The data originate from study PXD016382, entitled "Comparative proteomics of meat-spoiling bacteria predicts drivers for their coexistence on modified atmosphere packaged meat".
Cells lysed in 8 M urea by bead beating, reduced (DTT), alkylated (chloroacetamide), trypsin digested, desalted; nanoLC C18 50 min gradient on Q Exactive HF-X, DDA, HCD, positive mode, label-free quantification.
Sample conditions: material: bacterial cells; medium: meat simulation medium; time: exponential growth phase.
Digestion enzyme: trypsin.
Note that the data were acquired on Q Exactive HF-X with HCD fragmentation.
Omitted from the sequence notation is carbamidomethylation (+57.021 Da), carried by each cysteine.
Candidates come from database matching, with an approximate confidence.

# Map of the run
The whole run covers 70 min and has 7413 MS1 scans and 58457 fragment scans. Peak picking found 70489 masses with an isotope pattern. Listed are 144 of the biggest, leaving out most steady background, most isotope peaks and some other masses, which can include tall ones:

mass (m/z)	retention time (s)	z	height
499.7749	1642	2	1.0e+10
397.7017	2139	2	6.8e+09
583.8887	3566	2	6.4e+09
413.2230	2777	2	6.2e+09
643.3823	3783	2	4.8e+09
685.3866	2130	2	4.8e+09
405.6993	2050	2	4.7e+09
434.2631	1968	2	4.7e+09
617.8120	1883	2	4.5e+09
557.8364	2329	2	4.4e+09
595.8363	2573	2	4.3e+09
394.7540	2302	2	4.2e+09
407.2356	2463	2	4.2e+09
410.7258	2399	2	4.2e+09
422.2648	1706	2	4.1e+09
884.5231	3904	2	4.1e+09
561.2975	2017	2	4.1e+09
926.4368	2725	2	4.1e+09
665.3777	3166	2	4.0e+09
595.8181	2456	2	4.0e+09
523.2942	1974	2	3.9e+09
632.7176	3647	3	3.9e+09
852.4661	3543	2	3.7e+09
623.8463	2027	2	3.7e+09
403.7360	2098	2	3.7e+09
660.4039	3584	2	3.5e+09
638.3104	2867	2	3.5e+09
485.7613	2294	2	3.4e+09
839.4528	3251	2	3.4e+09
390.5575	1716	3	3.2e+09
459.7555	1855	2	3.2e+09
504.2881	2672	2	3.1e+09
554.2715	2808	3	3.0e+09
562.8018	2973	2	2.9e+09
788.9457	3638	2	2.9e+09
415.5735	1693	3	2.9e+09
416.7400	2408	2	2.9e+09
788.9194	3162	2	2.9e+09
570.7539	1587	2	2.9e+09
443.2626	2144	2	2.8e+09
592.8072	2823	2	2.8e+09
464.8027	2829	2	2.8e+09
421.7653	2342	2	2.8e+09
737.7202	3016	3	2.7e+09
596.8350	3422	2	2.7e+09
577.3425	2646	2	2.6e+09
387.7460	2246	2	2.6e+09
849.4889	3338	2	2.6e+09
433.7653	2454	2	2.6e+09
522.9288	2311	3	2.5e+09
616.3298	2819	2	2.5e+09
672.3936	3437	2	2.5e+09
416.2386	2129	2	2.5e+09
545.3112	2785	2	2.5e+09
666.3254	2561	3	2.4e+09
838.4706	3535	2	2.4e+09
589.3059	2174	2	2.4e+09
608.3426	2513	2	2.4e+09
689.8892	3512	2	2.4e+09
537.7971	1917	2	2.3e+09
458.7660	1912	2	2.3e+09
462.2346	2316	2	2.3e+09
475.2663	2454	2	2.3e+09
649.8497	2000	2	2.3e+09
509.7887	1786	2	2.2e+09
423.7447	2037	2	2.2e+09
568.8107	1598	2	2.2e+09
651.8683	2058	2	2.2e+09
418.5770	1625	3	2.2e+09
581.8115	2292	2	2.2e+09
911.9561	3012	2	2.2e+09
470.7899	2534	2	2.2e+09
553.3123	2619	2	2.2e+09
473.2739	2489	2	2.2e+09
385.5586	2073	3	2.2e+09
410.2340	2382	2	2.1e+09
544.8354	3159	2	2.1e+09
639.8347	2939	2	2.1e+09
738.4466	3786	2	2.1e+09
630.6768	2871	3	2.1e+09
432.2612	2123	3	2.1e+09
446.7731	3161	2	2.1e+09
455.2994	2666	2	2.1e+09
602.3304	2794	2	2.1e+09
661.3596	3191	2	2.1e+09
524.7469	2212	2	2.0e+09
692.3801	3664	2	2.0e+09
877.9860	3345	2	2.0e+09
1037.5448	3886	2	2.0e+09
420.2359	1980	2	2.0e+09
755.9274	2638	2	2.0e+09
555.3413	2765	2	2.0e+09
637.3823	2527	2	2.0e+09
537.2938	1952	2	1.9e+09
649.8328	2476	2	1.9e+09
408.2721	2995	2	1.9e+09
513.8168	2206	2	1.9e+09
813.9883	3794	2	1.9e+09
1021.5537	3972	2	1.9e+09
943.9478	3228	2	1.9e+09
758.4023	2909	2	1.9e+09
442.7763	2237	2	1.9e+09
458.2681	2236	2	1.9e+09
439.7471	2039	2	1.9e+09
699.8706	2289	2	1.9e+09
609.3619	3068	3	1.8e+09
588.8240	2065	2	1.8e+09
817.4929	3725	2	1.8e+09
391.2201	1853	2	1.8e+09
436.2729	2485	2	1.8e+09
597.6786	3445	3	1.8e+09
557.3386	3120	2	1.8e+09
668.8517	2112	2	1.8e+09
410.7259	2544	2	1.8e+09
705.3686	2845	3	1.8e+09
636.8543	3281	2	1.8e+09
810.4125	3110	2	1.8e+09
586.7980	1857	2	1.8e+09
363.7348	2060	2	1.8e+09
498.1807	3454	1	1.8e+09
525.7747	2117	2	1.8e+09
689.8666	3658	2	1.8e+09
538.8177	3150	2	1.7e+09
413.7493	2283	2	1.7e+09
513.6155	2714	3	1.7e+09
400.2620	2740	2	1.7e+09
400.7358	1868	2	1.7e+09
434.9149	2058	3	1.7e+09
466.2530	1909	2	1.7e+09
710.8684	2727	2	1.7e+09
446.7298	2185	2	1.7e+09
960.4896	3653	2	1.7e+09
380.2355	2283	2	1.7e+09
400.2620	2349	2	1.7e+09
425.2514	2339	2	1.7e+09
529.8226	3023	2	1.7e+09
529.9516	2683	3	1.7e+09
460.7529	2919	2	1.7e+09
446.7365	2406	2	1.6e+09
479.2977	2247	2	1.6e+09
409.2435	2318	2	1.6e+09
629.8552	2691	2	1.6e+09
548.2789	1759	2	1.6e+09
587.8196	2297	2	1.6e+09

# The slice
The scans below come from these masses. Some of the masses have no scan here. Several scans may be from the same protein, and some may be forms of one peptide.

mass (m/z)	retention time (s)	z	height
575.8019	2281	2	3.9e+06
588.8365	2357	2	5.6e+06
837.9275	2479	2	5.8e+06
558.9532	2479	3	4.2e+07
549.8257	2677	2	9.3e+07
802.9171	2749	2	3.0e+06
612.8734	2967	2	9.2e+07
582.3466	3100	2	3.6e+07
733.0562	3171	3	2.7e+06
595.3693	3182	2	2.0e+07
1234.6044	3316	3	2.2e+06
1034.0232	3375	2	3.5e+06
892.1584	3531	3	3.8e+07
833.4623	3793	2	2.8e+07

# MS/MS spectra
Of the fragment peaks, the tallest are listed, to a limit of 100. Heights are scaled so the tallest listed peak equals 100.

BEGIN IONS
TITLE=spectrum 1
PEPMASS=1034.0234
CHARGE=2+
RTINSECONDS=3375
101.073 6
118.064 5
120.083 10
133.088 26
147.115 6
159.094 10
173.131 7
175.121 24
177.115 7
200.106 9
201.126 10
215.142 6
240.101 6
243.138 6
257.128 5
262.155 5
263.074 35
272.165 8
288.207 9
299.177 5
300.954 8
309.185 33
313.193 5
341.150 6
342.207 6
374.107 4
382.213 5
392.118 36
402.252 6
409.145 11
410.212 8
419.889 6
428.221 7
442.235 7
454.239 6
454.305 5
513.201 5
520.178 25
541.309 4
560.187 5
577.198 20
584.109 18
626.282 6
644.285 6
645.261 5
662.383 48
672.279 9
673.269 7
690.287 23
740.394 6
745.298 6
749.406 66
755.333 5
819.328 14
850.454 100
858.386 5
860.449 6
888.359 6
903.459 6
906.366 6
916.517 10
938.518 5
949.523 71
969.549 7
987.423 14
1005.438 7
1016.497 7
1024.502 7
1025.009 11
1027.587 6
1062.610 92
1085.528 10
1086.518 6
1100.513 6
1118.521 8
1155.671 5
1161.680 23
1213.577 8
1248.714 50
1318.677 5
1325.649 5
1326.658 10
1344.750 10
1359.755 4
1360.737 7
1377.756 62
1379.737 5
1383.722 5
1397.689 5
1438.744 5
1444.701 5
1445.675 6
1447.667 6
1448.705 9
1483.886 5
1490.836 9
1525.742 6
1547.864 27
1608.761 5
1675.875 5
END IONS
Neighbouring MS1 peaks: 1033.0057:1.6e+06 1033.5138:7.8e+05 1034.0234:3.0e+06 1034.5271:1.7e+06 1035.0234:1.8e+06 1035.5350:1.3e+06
Putative peptide: M(+15.99)DEQGIESVLVTSPYNLR
Match confidence: secure, 99%
Protein: Aminopeptidase P family protein (CNY62_01680, A0A1D2KV11)
Assignments: 101.073 imm(Q), 173.131 int VT-CO, 175.121 y1, 201.126 int VT, 215.142 int IE-CO, 243.138 int IE, 263.074 b2, 288.207 y2, 299.177 int QGI, 374.107 b3-H2O, 392.118 b3, 402.252 y3, 428.221 int EQGI, 513.201 b5-CH4SO, 520.178 b4, 577.198 b5, 672.279 b6-H2O, 690.287 b6, 749.406 y6, 755.333 b7-CH4SO, 819.328 b7, 850.454 y7, 888.359 b8-H2O, 906.366 b8, 949.523 y8, 987.423 b9-H2O, 1005.438 b9, 1025.009 prec-H2O 2+, 1062.610 y9, 1100.513 b10-H2O, 1118.521 b10, 1161.680 y10, 1248.714 y11, 1359.755 y12-H2O, 1360.737 y12-NH3, 1377.756 y12, 1490.836 y13, 1547.864 y14

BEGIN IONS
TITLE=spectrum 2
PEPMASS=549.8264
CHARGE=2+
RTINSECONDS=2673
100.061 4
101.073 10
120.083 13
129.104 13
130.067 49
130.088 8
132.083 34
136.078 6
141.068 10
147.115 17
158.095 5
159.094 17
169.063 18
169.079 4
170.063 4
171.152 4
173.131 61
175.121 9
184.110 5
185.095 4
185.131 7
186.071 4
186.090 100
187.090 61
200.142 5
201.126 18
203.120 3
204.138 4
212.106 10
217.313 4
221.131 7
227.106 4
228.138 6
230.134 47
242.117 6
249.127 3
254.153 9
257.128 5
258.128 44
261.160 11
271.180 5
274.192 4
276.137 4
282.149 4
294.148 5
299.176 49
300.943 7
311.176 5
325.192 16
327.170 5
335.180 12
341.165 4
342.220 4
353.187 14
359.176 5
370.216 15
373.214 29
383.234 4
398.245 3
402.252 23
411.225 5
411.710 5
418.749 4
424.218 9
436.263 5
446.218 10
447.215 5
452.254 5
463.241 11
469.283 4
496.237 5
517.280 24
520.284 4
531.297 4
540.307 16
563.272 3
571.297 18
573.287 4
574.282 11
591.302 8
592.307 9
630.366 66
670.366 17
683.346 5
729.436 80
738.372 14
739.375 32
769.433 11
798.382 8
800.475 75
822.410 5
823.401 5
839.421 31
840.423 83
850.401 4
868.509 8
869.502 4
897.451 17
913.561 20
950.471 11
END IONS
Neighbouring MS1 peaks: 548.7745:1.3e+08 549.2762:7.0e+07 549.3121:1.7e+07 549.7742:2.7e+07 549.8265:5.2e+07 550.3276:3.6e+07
Putative peptide: ANLAVIDQVR
Match confidence: secure, 99%
Protein: Aminopeptidase P family protein (CNY62_01680, A0A1D2KV11)
Assignments: 101.073 imm(Q), 158.095 a2, 169.063 b2-NH3, 175.121 y1, 186.090 b2, 271.180 a3, 274.192 y2, 282.149 b3-NH3, 299.176 b3, 342.220 a4, 353.187 b4-NH3, 370.216 b4, 398.245 int NLAV, 402.252 y3, 452.254 b5-NH3, 469.283 b5, 517.280 y4, 630.366 y5, 729.436 y6, 800.475 y7, 913.561 y8
Likely co-fragmented peptide: TVVDYFPEK/2 at m/z 549.29, with 147.115 y1, 201.126 b2, 373.214 y3, 520.284 y4, 683.346 y5, 798.382 y6, 897.451 y7

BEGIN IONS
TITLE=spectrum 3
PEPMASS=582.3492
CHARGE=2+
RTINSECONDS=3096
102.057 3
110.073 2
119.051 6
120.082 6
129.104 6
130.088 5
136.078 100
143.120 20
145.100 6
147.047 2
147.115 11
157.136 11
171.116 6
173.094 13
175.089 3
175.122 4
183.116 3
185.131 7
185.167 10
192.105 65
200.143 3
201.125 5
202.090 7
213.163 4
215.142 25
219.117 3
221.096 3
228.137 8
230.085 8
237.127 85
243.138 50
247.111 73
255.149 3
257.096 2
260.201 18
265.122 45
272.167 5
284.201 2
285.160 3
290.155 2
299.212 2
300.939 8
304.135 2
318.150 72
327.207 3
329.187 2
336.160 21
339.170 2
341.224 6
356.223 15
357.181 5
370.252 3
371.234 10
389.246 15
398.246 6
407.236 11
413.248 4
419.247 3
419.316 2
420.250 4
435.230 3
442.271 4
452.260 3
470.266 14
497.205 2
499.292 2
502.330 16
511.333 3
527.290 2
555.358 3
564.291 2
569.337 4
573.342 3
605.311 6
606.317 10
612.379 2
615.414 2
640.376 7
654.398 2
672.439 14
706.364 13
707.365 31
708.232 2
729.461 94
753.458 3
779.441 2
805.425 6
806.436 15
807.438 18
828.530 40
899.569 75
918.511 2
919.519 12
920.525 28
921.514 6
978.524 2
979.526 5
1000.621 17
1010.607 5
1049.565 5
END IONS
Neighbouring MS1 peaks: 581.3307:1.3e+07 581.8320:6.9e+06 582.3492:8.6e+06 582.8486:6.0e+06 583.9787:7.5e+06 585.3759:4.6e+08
Putative peptide: YTAVGGIIELK
Match confidence: secure, 99%
Protein: Aminotransferase (aspB, A0A1D2K806)
Assignments: 102.057 imm(E), 129.104 y1-H2O, 130.088 y1-NH3, 136.078 imm(Y), 143.120 int AV-CO, 145.100 int TA-CO, 147.115 y1, 171.116 int AV, 173.094 int TA, 228.137 int AVG, 237.127 a2, 247.111 b2-H2O, 260.201 y2, 265.122 b2, 272.167 int TAV, 284.201 int GII, 285.160 int AVGG, 318.150 b3-H2O, 327.207 int VGGI, 329.187 int TAVG, 336.160 b3, 341.224 int GGII, 371.234 y3-H2O, 389.246 y3, 407.236 a4, 413.248 int GIIE, 435.230 b4, 502.330 y4, 573.342 prec-H2O 2+, 615.414 y5, 672.439 y6, 729.461 y7, 828.530 y8, 899.569 y9, 1000.621 y10
Likely co-fragmented peptide: LELVTGEFPR/2 at m/z 580.83, with 175.122 y1, 243.138 b2, 356.223 b3, 419.247 y3, 605.311 y5, 706.364 y6

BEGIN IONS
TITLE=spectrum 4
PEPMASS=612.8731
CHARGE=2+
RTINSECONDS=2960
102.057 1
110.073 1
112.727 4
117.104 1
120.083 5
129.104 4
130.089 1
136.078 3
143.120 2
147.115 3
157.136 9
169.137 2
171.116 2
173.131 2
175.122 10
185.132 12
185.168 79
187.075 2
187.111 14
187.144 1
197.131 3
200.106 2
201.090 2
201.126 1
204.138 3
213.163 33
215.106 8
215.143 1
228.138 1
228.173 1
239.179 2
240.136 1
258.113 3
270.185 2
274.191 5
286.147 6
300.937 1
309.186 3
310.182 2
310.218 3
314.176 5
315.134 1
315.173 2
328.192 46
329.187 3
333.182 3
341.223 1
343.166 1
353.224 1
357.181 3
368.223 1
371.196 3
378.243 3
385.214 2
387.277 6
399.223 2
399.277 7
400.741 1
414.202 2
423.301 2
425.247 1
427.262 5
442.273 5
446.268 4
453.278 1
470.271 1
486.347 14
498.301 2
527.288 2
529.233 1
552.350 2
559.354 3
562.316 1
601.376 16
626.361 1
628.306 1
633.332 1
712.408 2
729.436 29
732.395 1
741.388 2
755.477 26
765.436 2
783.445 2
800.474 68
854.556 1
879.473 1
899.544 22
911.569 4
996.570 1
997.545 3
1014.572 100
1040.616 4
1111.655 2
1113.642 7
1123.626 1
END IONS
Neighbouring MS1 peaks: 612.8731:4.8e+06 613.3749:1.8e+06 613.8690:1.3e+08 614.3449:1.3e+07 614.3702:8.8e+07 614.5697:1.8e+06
Putative peptide: LAEGVPVIIEGK
Match confidence: probable, 90%
Protein: Aminotransferase (aspB, A0A1D2K806)
Assignments: 102.057 imm(E), 129.104 y1-H2O, 130.089 y1-NH3, 147.115 y1, 157.136 a2, 185.132 b2, 187.111 y2-NH3, 204.138 y2, 314.176 b3, 315.173 y3-H2O, 333.182 y3, 371.196 b4, 378.243 y7 2+, 442.273 a5, 446.268 y4, 470.271 b5, 559.354 y5, 755.477 y7, 854.556 y8, 911.569 y9, 1040.616 y10, 1111.655 y11
Likely co-fragmented peptide: LVDVAQDVIVR/2 at m/z 613.87, with 175.122 y1, 213.163 b2, 274.191 y2, 328.192 b3, 387.277 y3, 427.262 b4, 486.347 y4, 498.301 b5, 601.376 y5, 626.361 b6, 729.436 y6, 741.388 b7, 800.474 y7, 899.544 y8, 1014.572 y9, 1113.642 y10

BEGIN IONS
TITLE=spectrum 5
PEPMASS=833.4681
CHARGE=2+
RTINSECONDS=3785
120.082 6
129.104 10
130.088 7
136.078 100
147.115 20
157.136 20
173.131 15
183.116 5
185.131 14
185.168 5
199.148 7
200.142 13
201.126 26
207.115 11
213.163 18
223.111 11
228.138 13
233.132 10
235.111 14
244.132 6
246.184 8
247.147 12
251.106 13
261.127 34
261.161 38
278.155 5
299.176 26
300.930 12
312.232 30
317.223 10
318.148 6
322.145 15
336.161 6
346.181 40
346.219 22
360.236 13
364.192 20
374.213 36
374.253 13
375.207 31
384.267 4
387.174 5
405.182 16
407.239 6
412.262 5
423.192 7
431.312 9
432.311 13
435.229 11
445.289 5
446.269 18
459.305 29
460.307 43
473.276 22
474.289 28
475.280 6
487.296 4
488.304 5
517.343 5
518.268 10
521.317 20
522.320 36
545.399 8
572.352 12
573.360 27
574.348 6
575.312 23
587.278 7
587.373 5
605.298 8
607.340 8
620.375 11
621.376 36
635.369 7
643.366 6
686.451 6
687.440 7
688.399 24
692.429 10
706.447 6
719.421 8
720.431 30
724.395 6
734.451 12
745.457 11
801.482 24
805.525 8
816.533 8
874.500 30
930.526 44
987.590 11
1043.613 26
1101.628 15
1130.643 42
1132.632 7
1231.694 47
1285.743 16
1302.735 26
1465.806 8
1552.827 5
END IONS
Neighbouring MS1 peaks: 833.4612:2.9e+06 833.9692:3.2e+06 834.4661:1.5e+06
Putative peptide: ISYATSLELLEEAVK
Match confidence: secure, 99%
Protein: Aminotransferase (aspB, A0A1D2K806)
Assignments: 129.104 y1-H2O, 130.088 y1-NH3, 136.078 imm(Y), 147.115 y1, 173.131 a2, 183.116 b2-H2O, 201.126 b2, 246.184 y2, 317.223 y3, 318.148 int YAT-H2O, 322.145 int SYA, 336.161 int YAT, 346.181 b3-H2O, 364.192 b3, 423.192 int SYAT, 435.229 b4, 446.269 y4, 518.268 b5-H2O, 575.312 y5, 605.298 b6-H2O, 607.340 y11-H2O 2+, 688.399 y6, 724.395 y13-H2O 2+, 801.482 y7, 930.526 y8, 1043.613 y9, 1130.643 y10, 1231.694 y11, 1302.735 y12, 1465.806 y13, 1552.827 y14

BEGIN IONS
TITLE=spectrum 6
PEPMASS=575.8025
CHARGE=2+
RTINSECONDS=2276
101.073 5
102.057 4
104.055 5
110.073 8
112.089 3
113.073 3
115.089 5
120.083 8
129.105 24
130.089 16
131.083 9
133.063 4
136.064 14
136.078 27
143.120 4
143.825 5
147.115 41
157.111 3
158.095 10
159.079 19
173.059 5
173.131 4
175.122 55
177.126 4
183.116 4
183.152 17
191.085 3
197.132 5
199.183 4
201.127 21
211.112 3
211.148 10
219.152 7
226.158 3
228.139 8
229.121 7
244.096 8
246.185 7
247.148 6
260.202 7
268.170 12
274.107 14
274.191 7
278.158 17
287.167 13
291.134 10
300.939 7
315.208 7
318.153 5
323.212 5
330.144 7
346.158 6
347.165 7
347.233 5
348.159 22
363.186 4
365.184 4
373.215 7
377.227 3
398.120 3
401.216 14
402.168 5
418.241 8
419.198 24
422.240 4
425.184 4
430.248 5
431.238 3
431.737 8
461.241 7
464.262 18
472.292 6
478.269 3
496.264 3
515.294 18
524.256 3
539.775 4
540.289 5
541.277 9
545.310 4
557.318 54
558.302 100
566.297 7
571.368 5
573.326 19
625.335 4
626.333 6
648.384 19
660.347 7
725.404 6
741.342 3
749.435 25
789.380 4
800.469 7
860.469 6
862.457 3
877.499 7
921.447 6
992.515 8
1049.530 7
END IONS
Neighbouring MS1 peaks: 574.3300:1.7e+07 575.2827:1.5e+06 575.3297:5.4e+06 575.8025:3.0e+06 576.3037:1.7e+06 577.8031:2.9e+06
Putative peptide: TGDQTAISVMK
Match confidence: secure, 99%
Protein: Aminotransferase (aspB, A0A1D2K806)
Assignments: 101.073 imm(Q), 104.055 imm(M), 129.105 y1-H2O, 130.089 y1-NH3, 131.083 a2, 147.115 y1, 159.079 b2, 274.107 b3, 278.158 y2, 318.153 int SVM, 373.215 int TAIS, 377.227 y3, 402.168 b4, 430.248 y8-H2O 2+, 431.238 int ISVM, 464.262 y4, 648.384 y6, 749.435 y7, 860.469 y8-NH3, 877.499 y8, 992.515 y9

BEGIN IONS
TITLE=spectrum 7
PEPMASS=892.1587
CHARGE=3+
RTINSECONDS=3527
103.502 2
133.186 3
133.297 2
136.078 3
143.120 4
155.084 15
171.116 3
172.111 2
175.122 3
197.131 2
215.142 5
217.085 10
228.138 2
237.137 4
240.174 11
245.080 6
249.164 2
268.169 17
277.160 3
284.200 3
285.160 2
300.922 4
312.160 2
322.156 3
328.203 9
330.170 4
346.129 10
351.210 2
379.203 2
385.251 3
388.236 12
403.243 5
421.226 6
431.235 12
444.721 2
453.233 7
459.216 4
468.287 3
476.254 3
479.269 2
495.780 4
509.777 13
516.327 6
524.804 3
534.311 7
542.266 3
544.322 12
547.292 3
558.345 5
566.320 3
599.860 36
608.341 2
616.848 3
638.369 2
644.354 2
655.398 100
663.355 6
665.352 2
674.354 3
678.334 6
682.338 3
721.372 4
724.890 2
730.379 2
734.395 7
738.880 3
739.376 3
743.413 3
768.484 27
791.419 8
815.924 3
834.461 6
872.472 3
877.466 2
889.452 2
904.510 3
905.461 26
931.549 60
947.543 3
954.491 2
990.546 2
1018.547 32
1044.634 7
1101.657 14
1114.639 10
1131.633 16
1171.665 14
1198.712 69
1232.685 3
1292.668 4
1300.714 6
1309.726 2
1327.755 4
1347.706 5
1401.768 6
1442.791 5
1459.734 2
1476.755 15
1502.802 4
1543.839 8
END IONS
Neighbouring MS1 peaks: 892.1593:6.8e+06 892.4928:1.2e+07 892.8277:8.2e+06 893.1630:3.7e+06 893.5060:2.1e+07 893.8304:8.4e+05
Putative peptide: SPHVIEAGNIITDEPGIYLPGIGGVR
Match confidence: secure, 99%
Protein: Aminopeptidase P family protein (CNY62_01680, A0A1D2KV11)
Assignments: 136.078 imm(Y), 143.120 int GI-CO, 155.084 int PG, 171.116 int GI, 175.122 y1, 197.131 int IT-H2O, 215.142 int IT, 217.085 int TD, 228.138 int NI, 237.137 int HV, 245.080 int DE, 249.164 int IY-CO, 268.169 int PGI, 277.160 int IY, 285.160 int GNI, 312.160 int ITD-H2O, 322.156 b3, 328.203 y7 2+, 330.170 int ITD, 346.129 int TDE, 388.236 y4, 421.226 b4, 431.235 int PGIY, 444.721 b9-NH3 2+, 453.233 b9 2+, 459.216 int ITDE, 479.269 int HVIE, 509.777 b10 2+, 534.311 b5, 544.322 int PGIYL, 558.345 y6, 566.320 b11 2+, 599.860 y12 2+, 616.848 b12 2+, 638.369 y7-NH3, 655.398 y7, 663.355 b6, 665.352 b13-H2O 2+, 674.354 b13 2+, 734.395 b7, 738.880 b14 2+, 739.376 b14 2+ isotope, 768.484 y8, 791.419 b8, 815.924 b16 2+, 877.466 a9, 905.461 b9, 931.549 y9, 990.546 a10, 1018.547 b10, 1044.634 y10, 1101.657 y11, 1131.633 b11, 1198.712 y12, 1232.685 b12, 1327.755 y13, 1347.706 b13, 1442.791 y14, 1459.734 b14-NH3, 1476.755 b14, 1543.839 y15

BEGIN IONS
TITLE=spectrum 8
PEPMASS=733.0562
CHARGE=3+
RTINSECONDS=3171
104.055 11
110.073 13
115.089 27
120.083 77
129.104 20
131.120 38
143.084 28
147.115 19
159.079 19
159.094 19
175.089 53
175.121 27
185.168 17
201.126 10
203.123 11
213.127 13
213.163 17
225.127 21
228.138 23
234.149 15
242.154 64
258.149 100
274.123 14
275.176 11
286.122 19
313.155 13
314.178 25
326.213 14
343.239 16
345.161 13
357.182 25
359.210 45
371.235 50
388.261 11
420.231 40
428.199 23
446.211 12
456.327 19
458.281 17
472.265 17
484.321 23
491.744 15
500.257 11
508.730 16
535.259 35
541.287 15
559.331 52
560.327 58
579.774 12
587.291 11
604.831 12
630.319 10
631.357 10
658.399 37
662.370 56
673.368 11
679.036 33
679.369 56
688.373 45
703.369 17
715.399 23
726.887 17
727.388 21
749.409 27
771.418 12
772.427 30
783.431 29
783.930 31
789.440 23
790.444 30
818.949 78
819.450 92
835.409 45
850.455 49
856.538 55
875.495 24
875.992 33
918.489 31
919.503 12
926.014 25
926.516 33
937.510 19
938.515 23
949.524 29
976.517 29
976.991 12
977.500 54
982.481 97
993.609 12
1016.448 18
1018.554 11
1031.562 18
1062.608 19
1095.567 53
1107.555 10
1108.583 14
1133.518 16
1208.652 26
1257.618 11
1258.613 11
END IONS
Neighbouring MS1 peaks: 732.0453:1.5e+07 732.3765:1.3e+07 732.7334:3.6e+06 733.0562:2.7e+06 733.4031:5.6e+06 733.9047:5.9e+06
Putative peptide: KM(+15.99)DEQGIESVLVTSPYNLR selected as M+2
Match confidence: probable, 90%
Protein: Aminopeptidase P family protein (CNY62_01680, A0A1D2KV11)
Assignments: 104.055 imm(M), 175.121 y1, 508.730 b9-H2O 2+, 662.370 y5, 749.409 y6, 850.455 y7, 949.524 y8, 1016.448 b9-H2O, 1062.608 y9

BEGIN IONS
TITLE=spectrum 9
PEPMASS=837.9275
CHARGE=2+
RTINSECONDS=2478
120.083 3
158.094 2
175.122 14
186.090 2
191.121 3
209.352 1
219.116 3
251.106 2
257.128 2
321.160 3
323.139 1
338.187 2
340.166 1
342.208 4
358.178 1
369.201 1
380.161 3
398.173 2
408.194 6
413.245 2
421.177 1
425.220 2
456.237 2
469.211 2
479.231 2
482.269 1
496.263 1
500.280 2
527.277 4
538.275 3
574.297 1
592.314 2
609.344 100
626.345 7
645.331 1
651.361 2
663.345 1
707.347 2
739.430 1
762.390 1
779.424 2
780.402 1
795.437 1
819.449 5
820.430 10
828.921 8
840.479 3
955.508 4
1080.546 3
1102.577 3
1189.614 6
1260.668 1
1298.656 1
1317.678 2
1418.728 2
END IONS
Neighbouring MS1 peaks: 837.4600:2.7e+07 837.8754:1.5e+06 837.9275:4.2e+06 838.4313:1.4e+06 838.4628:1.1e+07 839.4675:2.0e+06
Putative peptide: QGATGASFDTIVASGHR
Match confidence: secure, 99%
Protein: Aminopeptidase P family protein (CNY62_01680, A0A1D2KV11)
Assignments: 120.083 imm(F), 158.094 a2, 175.122 y1, 186.090 b2, 257.128 b3, 340.166 b4-H2O, 358.178 b4, 369.201 y3, 398.173 b5-NH3, 421.177 int ASFD, 456.237 y4, 469.211 b6-NH3, 527.277 y5, 626.345 y6, 739.430 y7, 828.921 prec-H2O 2+, 840.479 y8, 955.508 y9, 1102.577 y10, 1189.614 y11, 1317.678 y13, 1418.728 y14

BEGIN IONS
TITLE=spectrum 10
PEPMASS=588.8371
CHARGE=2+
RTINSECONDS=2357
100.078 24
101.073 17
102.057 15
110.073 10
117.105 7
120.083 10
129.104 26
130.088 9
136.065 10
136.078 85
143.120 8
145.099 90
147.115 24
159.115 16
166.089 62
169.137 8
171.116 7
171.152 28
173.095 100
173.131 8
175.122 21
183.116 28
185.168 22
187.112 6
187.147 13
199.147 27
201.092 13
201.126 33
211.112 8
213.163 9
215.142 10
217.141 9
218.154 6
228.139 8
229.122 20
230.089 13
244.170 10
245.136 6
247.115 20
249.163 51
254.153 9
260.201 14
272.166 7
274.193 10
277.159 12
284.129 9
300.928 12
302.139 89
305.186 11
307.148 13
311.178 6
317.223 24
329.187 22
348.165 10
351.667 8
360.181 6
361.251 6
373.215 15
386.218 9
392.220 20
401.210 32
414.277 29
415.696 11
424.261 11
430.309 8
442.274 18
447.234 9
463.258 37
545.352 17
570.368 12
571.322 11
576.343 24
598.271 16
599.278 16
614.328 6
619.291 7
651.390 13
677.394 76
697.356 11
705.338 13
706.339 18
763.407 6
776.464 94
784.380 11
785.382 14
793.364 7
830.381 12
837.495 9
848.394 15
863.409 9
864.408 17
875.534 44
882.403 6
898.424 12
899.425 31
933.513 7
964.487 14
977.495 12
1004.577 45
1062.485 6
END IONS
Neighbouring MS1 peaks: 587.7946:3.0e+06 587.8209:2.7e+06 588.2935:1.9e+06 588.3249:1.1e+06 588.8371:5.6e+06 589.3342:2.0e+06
Putative peptide: TAEVVTIASSAK
Match confidence: secure, 99%
Protein: Phosphoserine aminotransferase (serC, A0A2X0QJG9)
Assignments: 102.057 imm(E), 129.104 y1-H2O, 130.088 y1-NH3, 145.099 a2, 147.115 y1, 173.095 b2, 201.126 y2-NH3, 218.154 y2, 254.153 int IAS-H2O, 272.166 int IAS, 284.129 b3-H2O, 302.139 b3, 305.186 y3, 373.215 a4, 392.220 y4, 401.210 b4, 463.258 y5, 576.343 y6, 677.394 y7, 776.464 y8, 875.534 y9, 1004.577 y10

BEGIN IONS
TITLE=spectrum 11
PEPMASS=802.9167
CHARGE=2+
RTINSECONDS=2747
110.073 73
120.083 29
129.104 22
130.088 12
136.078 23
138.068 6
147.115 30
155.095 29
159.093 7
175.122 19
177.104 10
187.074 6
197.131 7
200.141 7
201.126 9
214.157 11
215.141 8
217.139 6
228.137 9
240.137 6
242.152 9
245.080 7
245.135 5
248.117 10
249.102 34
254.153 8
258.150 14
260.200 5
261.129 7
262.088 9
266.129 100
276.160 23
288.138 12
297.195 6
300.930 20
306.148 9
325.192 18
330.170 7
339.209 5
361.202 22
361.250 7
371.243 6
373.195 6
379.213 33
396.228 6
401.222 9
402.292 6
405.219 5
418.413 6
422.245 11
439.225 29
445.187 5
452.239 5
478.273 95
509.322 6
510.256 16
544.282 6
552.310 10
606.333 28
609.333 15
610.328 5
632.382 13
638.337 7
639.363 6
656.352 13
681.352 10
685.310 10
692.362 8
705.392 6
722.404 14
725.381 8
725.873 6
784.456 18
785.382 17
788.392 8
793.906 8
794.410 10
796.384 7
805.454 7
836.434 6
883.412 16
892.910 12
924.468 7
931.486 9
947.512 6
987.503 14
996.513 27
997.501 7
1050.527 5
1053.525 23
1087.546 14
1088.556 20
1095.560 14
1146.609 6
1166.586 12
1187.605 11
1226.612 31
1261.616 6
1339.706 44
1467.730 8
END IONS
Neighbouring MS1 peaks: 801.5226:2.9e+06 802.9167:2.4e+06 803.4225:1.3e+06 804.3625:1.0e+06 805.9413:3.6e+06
Putative peptide: HQIMVISDEIYEK
Match confidence: secure, 99%
Protein: Aminotransferase (aspB, A0A1D2K806)
Assignments: 110.073 imm(H), 129.104 y1-H2O, 130.088 y1-NH3, 136.078 imm(Y), 147.115 y1, 201.126 int IS, 214.157 int QI-CO, 217.139 int IM-CO, 242.152 int QI, 245.080 int DE, 245.135 int IM, 248.117 b2-H2O, 249.102 b2-NH3, 258.150 y2-H2O, 266.129 b2, 276.160 y2, 361.202 b3-H2O, 373.195 int QIM, 379.213 b3, 396.228 b7-H2O 2+, 405.219 b7 2+, 439.225 y3, 510.256 b4, 552.310 y4, 609.333 b5, 681.352 y5, 705.392 b6-NH3, 722.404 b6, 725.381 y12-H2O 2+, 725.873 y12-NH3 2+, 793.906 prec-H2O 2+, 794.410 prec-NH3 2+, 796.384 y6, 883.412 y7, 924.468 b8, 996.513 y8, 1053.525 b9, 1095.560 y9, 1166.586 b10, 1226.612 y10, 1339.706 y11, 1467.730 y12

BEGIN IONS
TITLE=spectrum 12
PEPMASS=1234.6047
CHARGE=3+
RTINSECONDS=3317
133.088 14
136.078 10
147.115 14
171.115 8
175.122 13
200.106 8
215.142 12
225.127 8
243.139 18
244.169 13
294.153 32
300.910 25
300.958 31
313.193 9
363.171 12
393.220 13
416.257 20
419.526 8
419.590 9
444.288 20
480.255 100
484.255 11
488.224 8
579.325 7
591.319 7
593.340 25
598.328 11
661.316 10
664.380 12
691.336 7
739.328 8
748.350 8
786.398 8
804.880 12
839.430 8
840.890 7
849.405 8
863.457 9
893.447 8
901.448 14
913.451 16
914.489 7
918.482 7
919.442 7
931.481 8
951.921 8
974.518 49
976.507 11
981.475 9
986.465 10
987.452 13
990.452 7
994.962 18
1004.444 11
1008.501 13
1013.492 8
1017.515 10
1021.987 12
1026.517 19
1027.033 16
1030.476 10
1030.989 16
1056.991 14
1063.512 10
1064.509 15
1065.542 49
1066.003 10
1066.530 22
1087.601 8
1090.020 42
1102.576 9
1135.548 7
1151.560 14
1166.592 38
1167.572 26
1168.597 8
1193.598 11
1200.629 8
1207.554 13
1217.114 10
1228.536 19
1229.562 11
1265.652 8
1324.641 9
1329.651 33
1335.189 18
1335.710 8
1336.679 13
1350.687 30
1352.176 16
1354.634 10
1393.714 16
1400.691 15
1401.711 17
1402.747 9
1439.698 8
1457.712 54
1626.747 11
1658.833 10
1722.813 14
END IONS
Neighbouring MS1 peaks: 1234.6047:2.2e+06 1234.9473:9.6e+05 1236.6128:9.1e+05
Putative peptide: AMTELN(+0.98)GHATSNPTSIAQYAALGAYTGDQTAISVM(+15.99)K selected as M+1
Match confidence: favoured, 75%
Other candidates: AMTELNGHATSN(+0.98)PTSIAQYAALGAYTGDQTAISVM(+15.99)K selected as M+1 (outside chance, 15%)
Protein: Aminotransferase (aspB, A0A1D2K806)
Assignments, taking the likeliest candidate: 136.078 imm(Y), 147.115 y1, 294.153 y2, 313.193 int IAQ, 363.171 int AQY, 393.220 y3, 416.257 y4-CH4SO, 480.255 y4, 593.340 y5, 598.328 int PTSIAQ, 664.380 y6, 748.350 b15-H2O 2+, 804.880 b16-H2O 2+, 840.890 b17-NH3 2+, 849.405 b17 2+, 913.451 b18 2+, 986.465 b19-NH3 2+, 994.962 b19 2+, 1008.501 y9, 1021.987 b20-NH3 2+, 1030.476 b20 2+, 1056.991 b21-H2O 2+, 1065.542 y10, 1066.003 b21 2+, 1166.592 y11, 1228.536 b12, 1265.652 y12-CH4SO, 1329.651 y12, 1393.714 y14-CH4SO, 1400.691 y13, 1439.698 y14-H2O, 1457.712 y14, 1626.747 b16

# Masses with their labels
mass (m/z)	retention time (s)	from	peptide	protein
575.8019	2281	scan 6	TGDQTAISVMK	aspB
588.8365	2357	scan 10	TAEVVTIASSAK	serC
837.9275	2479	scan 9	QGATGASFDTIVASGHR	Aminopeptidase P family protein (A0A1D2KV11)
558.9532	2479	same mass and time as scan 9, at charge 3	QGATGASFDTIVASGHR	Aminopeptidase P family protein (A0A1D2KV11)
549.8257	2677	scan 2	ANLAVIDQVR	Aminopeptidase P family protein (A0A1D2KV11)
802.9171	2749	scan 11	HQIMVISDEIYEK	aspB
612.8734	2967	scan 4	LAEGVPVIIEGK	aspB
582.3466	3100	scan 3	YTAVGGIIELK	aspB
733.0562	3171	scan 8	KM(+15.99)DEQGIESVLVTSPYNLR selected as M+2	Aminopeptidase P family protein (A0A1D2KV11)
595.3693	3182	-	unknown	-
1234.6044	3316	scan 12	AMTELN(+0.98)GHATSNPTSIAQYAALGAYTGDQTAISVM(+15.99)K selected as M+1 (uncertain)	aspB
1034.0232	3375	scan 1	M(+15.99)DEQGIESVLVTSPYNLR	Aminopeptidase P family protein (A0A1D2KV11)
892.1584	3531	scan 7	SPHVIEAGNIITDEPGIYLPGIGGVR	Aminopeptidase P family protein (A0A1D2KV11)
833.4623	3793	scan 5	ISYATSLELLEEAVK	aspB

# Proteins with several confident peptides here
- Scans 1, 2, 7, 8 and 9: 5 peptides of Aminopeptidase P family protein (CNY62_01680, A0A1D2KV11). These scans cover residues 10-28, 174-190, 247-256 and 303-328 of its 353 residues.
- Scans 3, 4, 5, 6, 11 and 12: 6 peptides of Aminotransferase (aspB, A0A1D2K806). These scans cover residues 65-75, 135-146, 197-209, 260-295 and 371-385 of its 396 residues.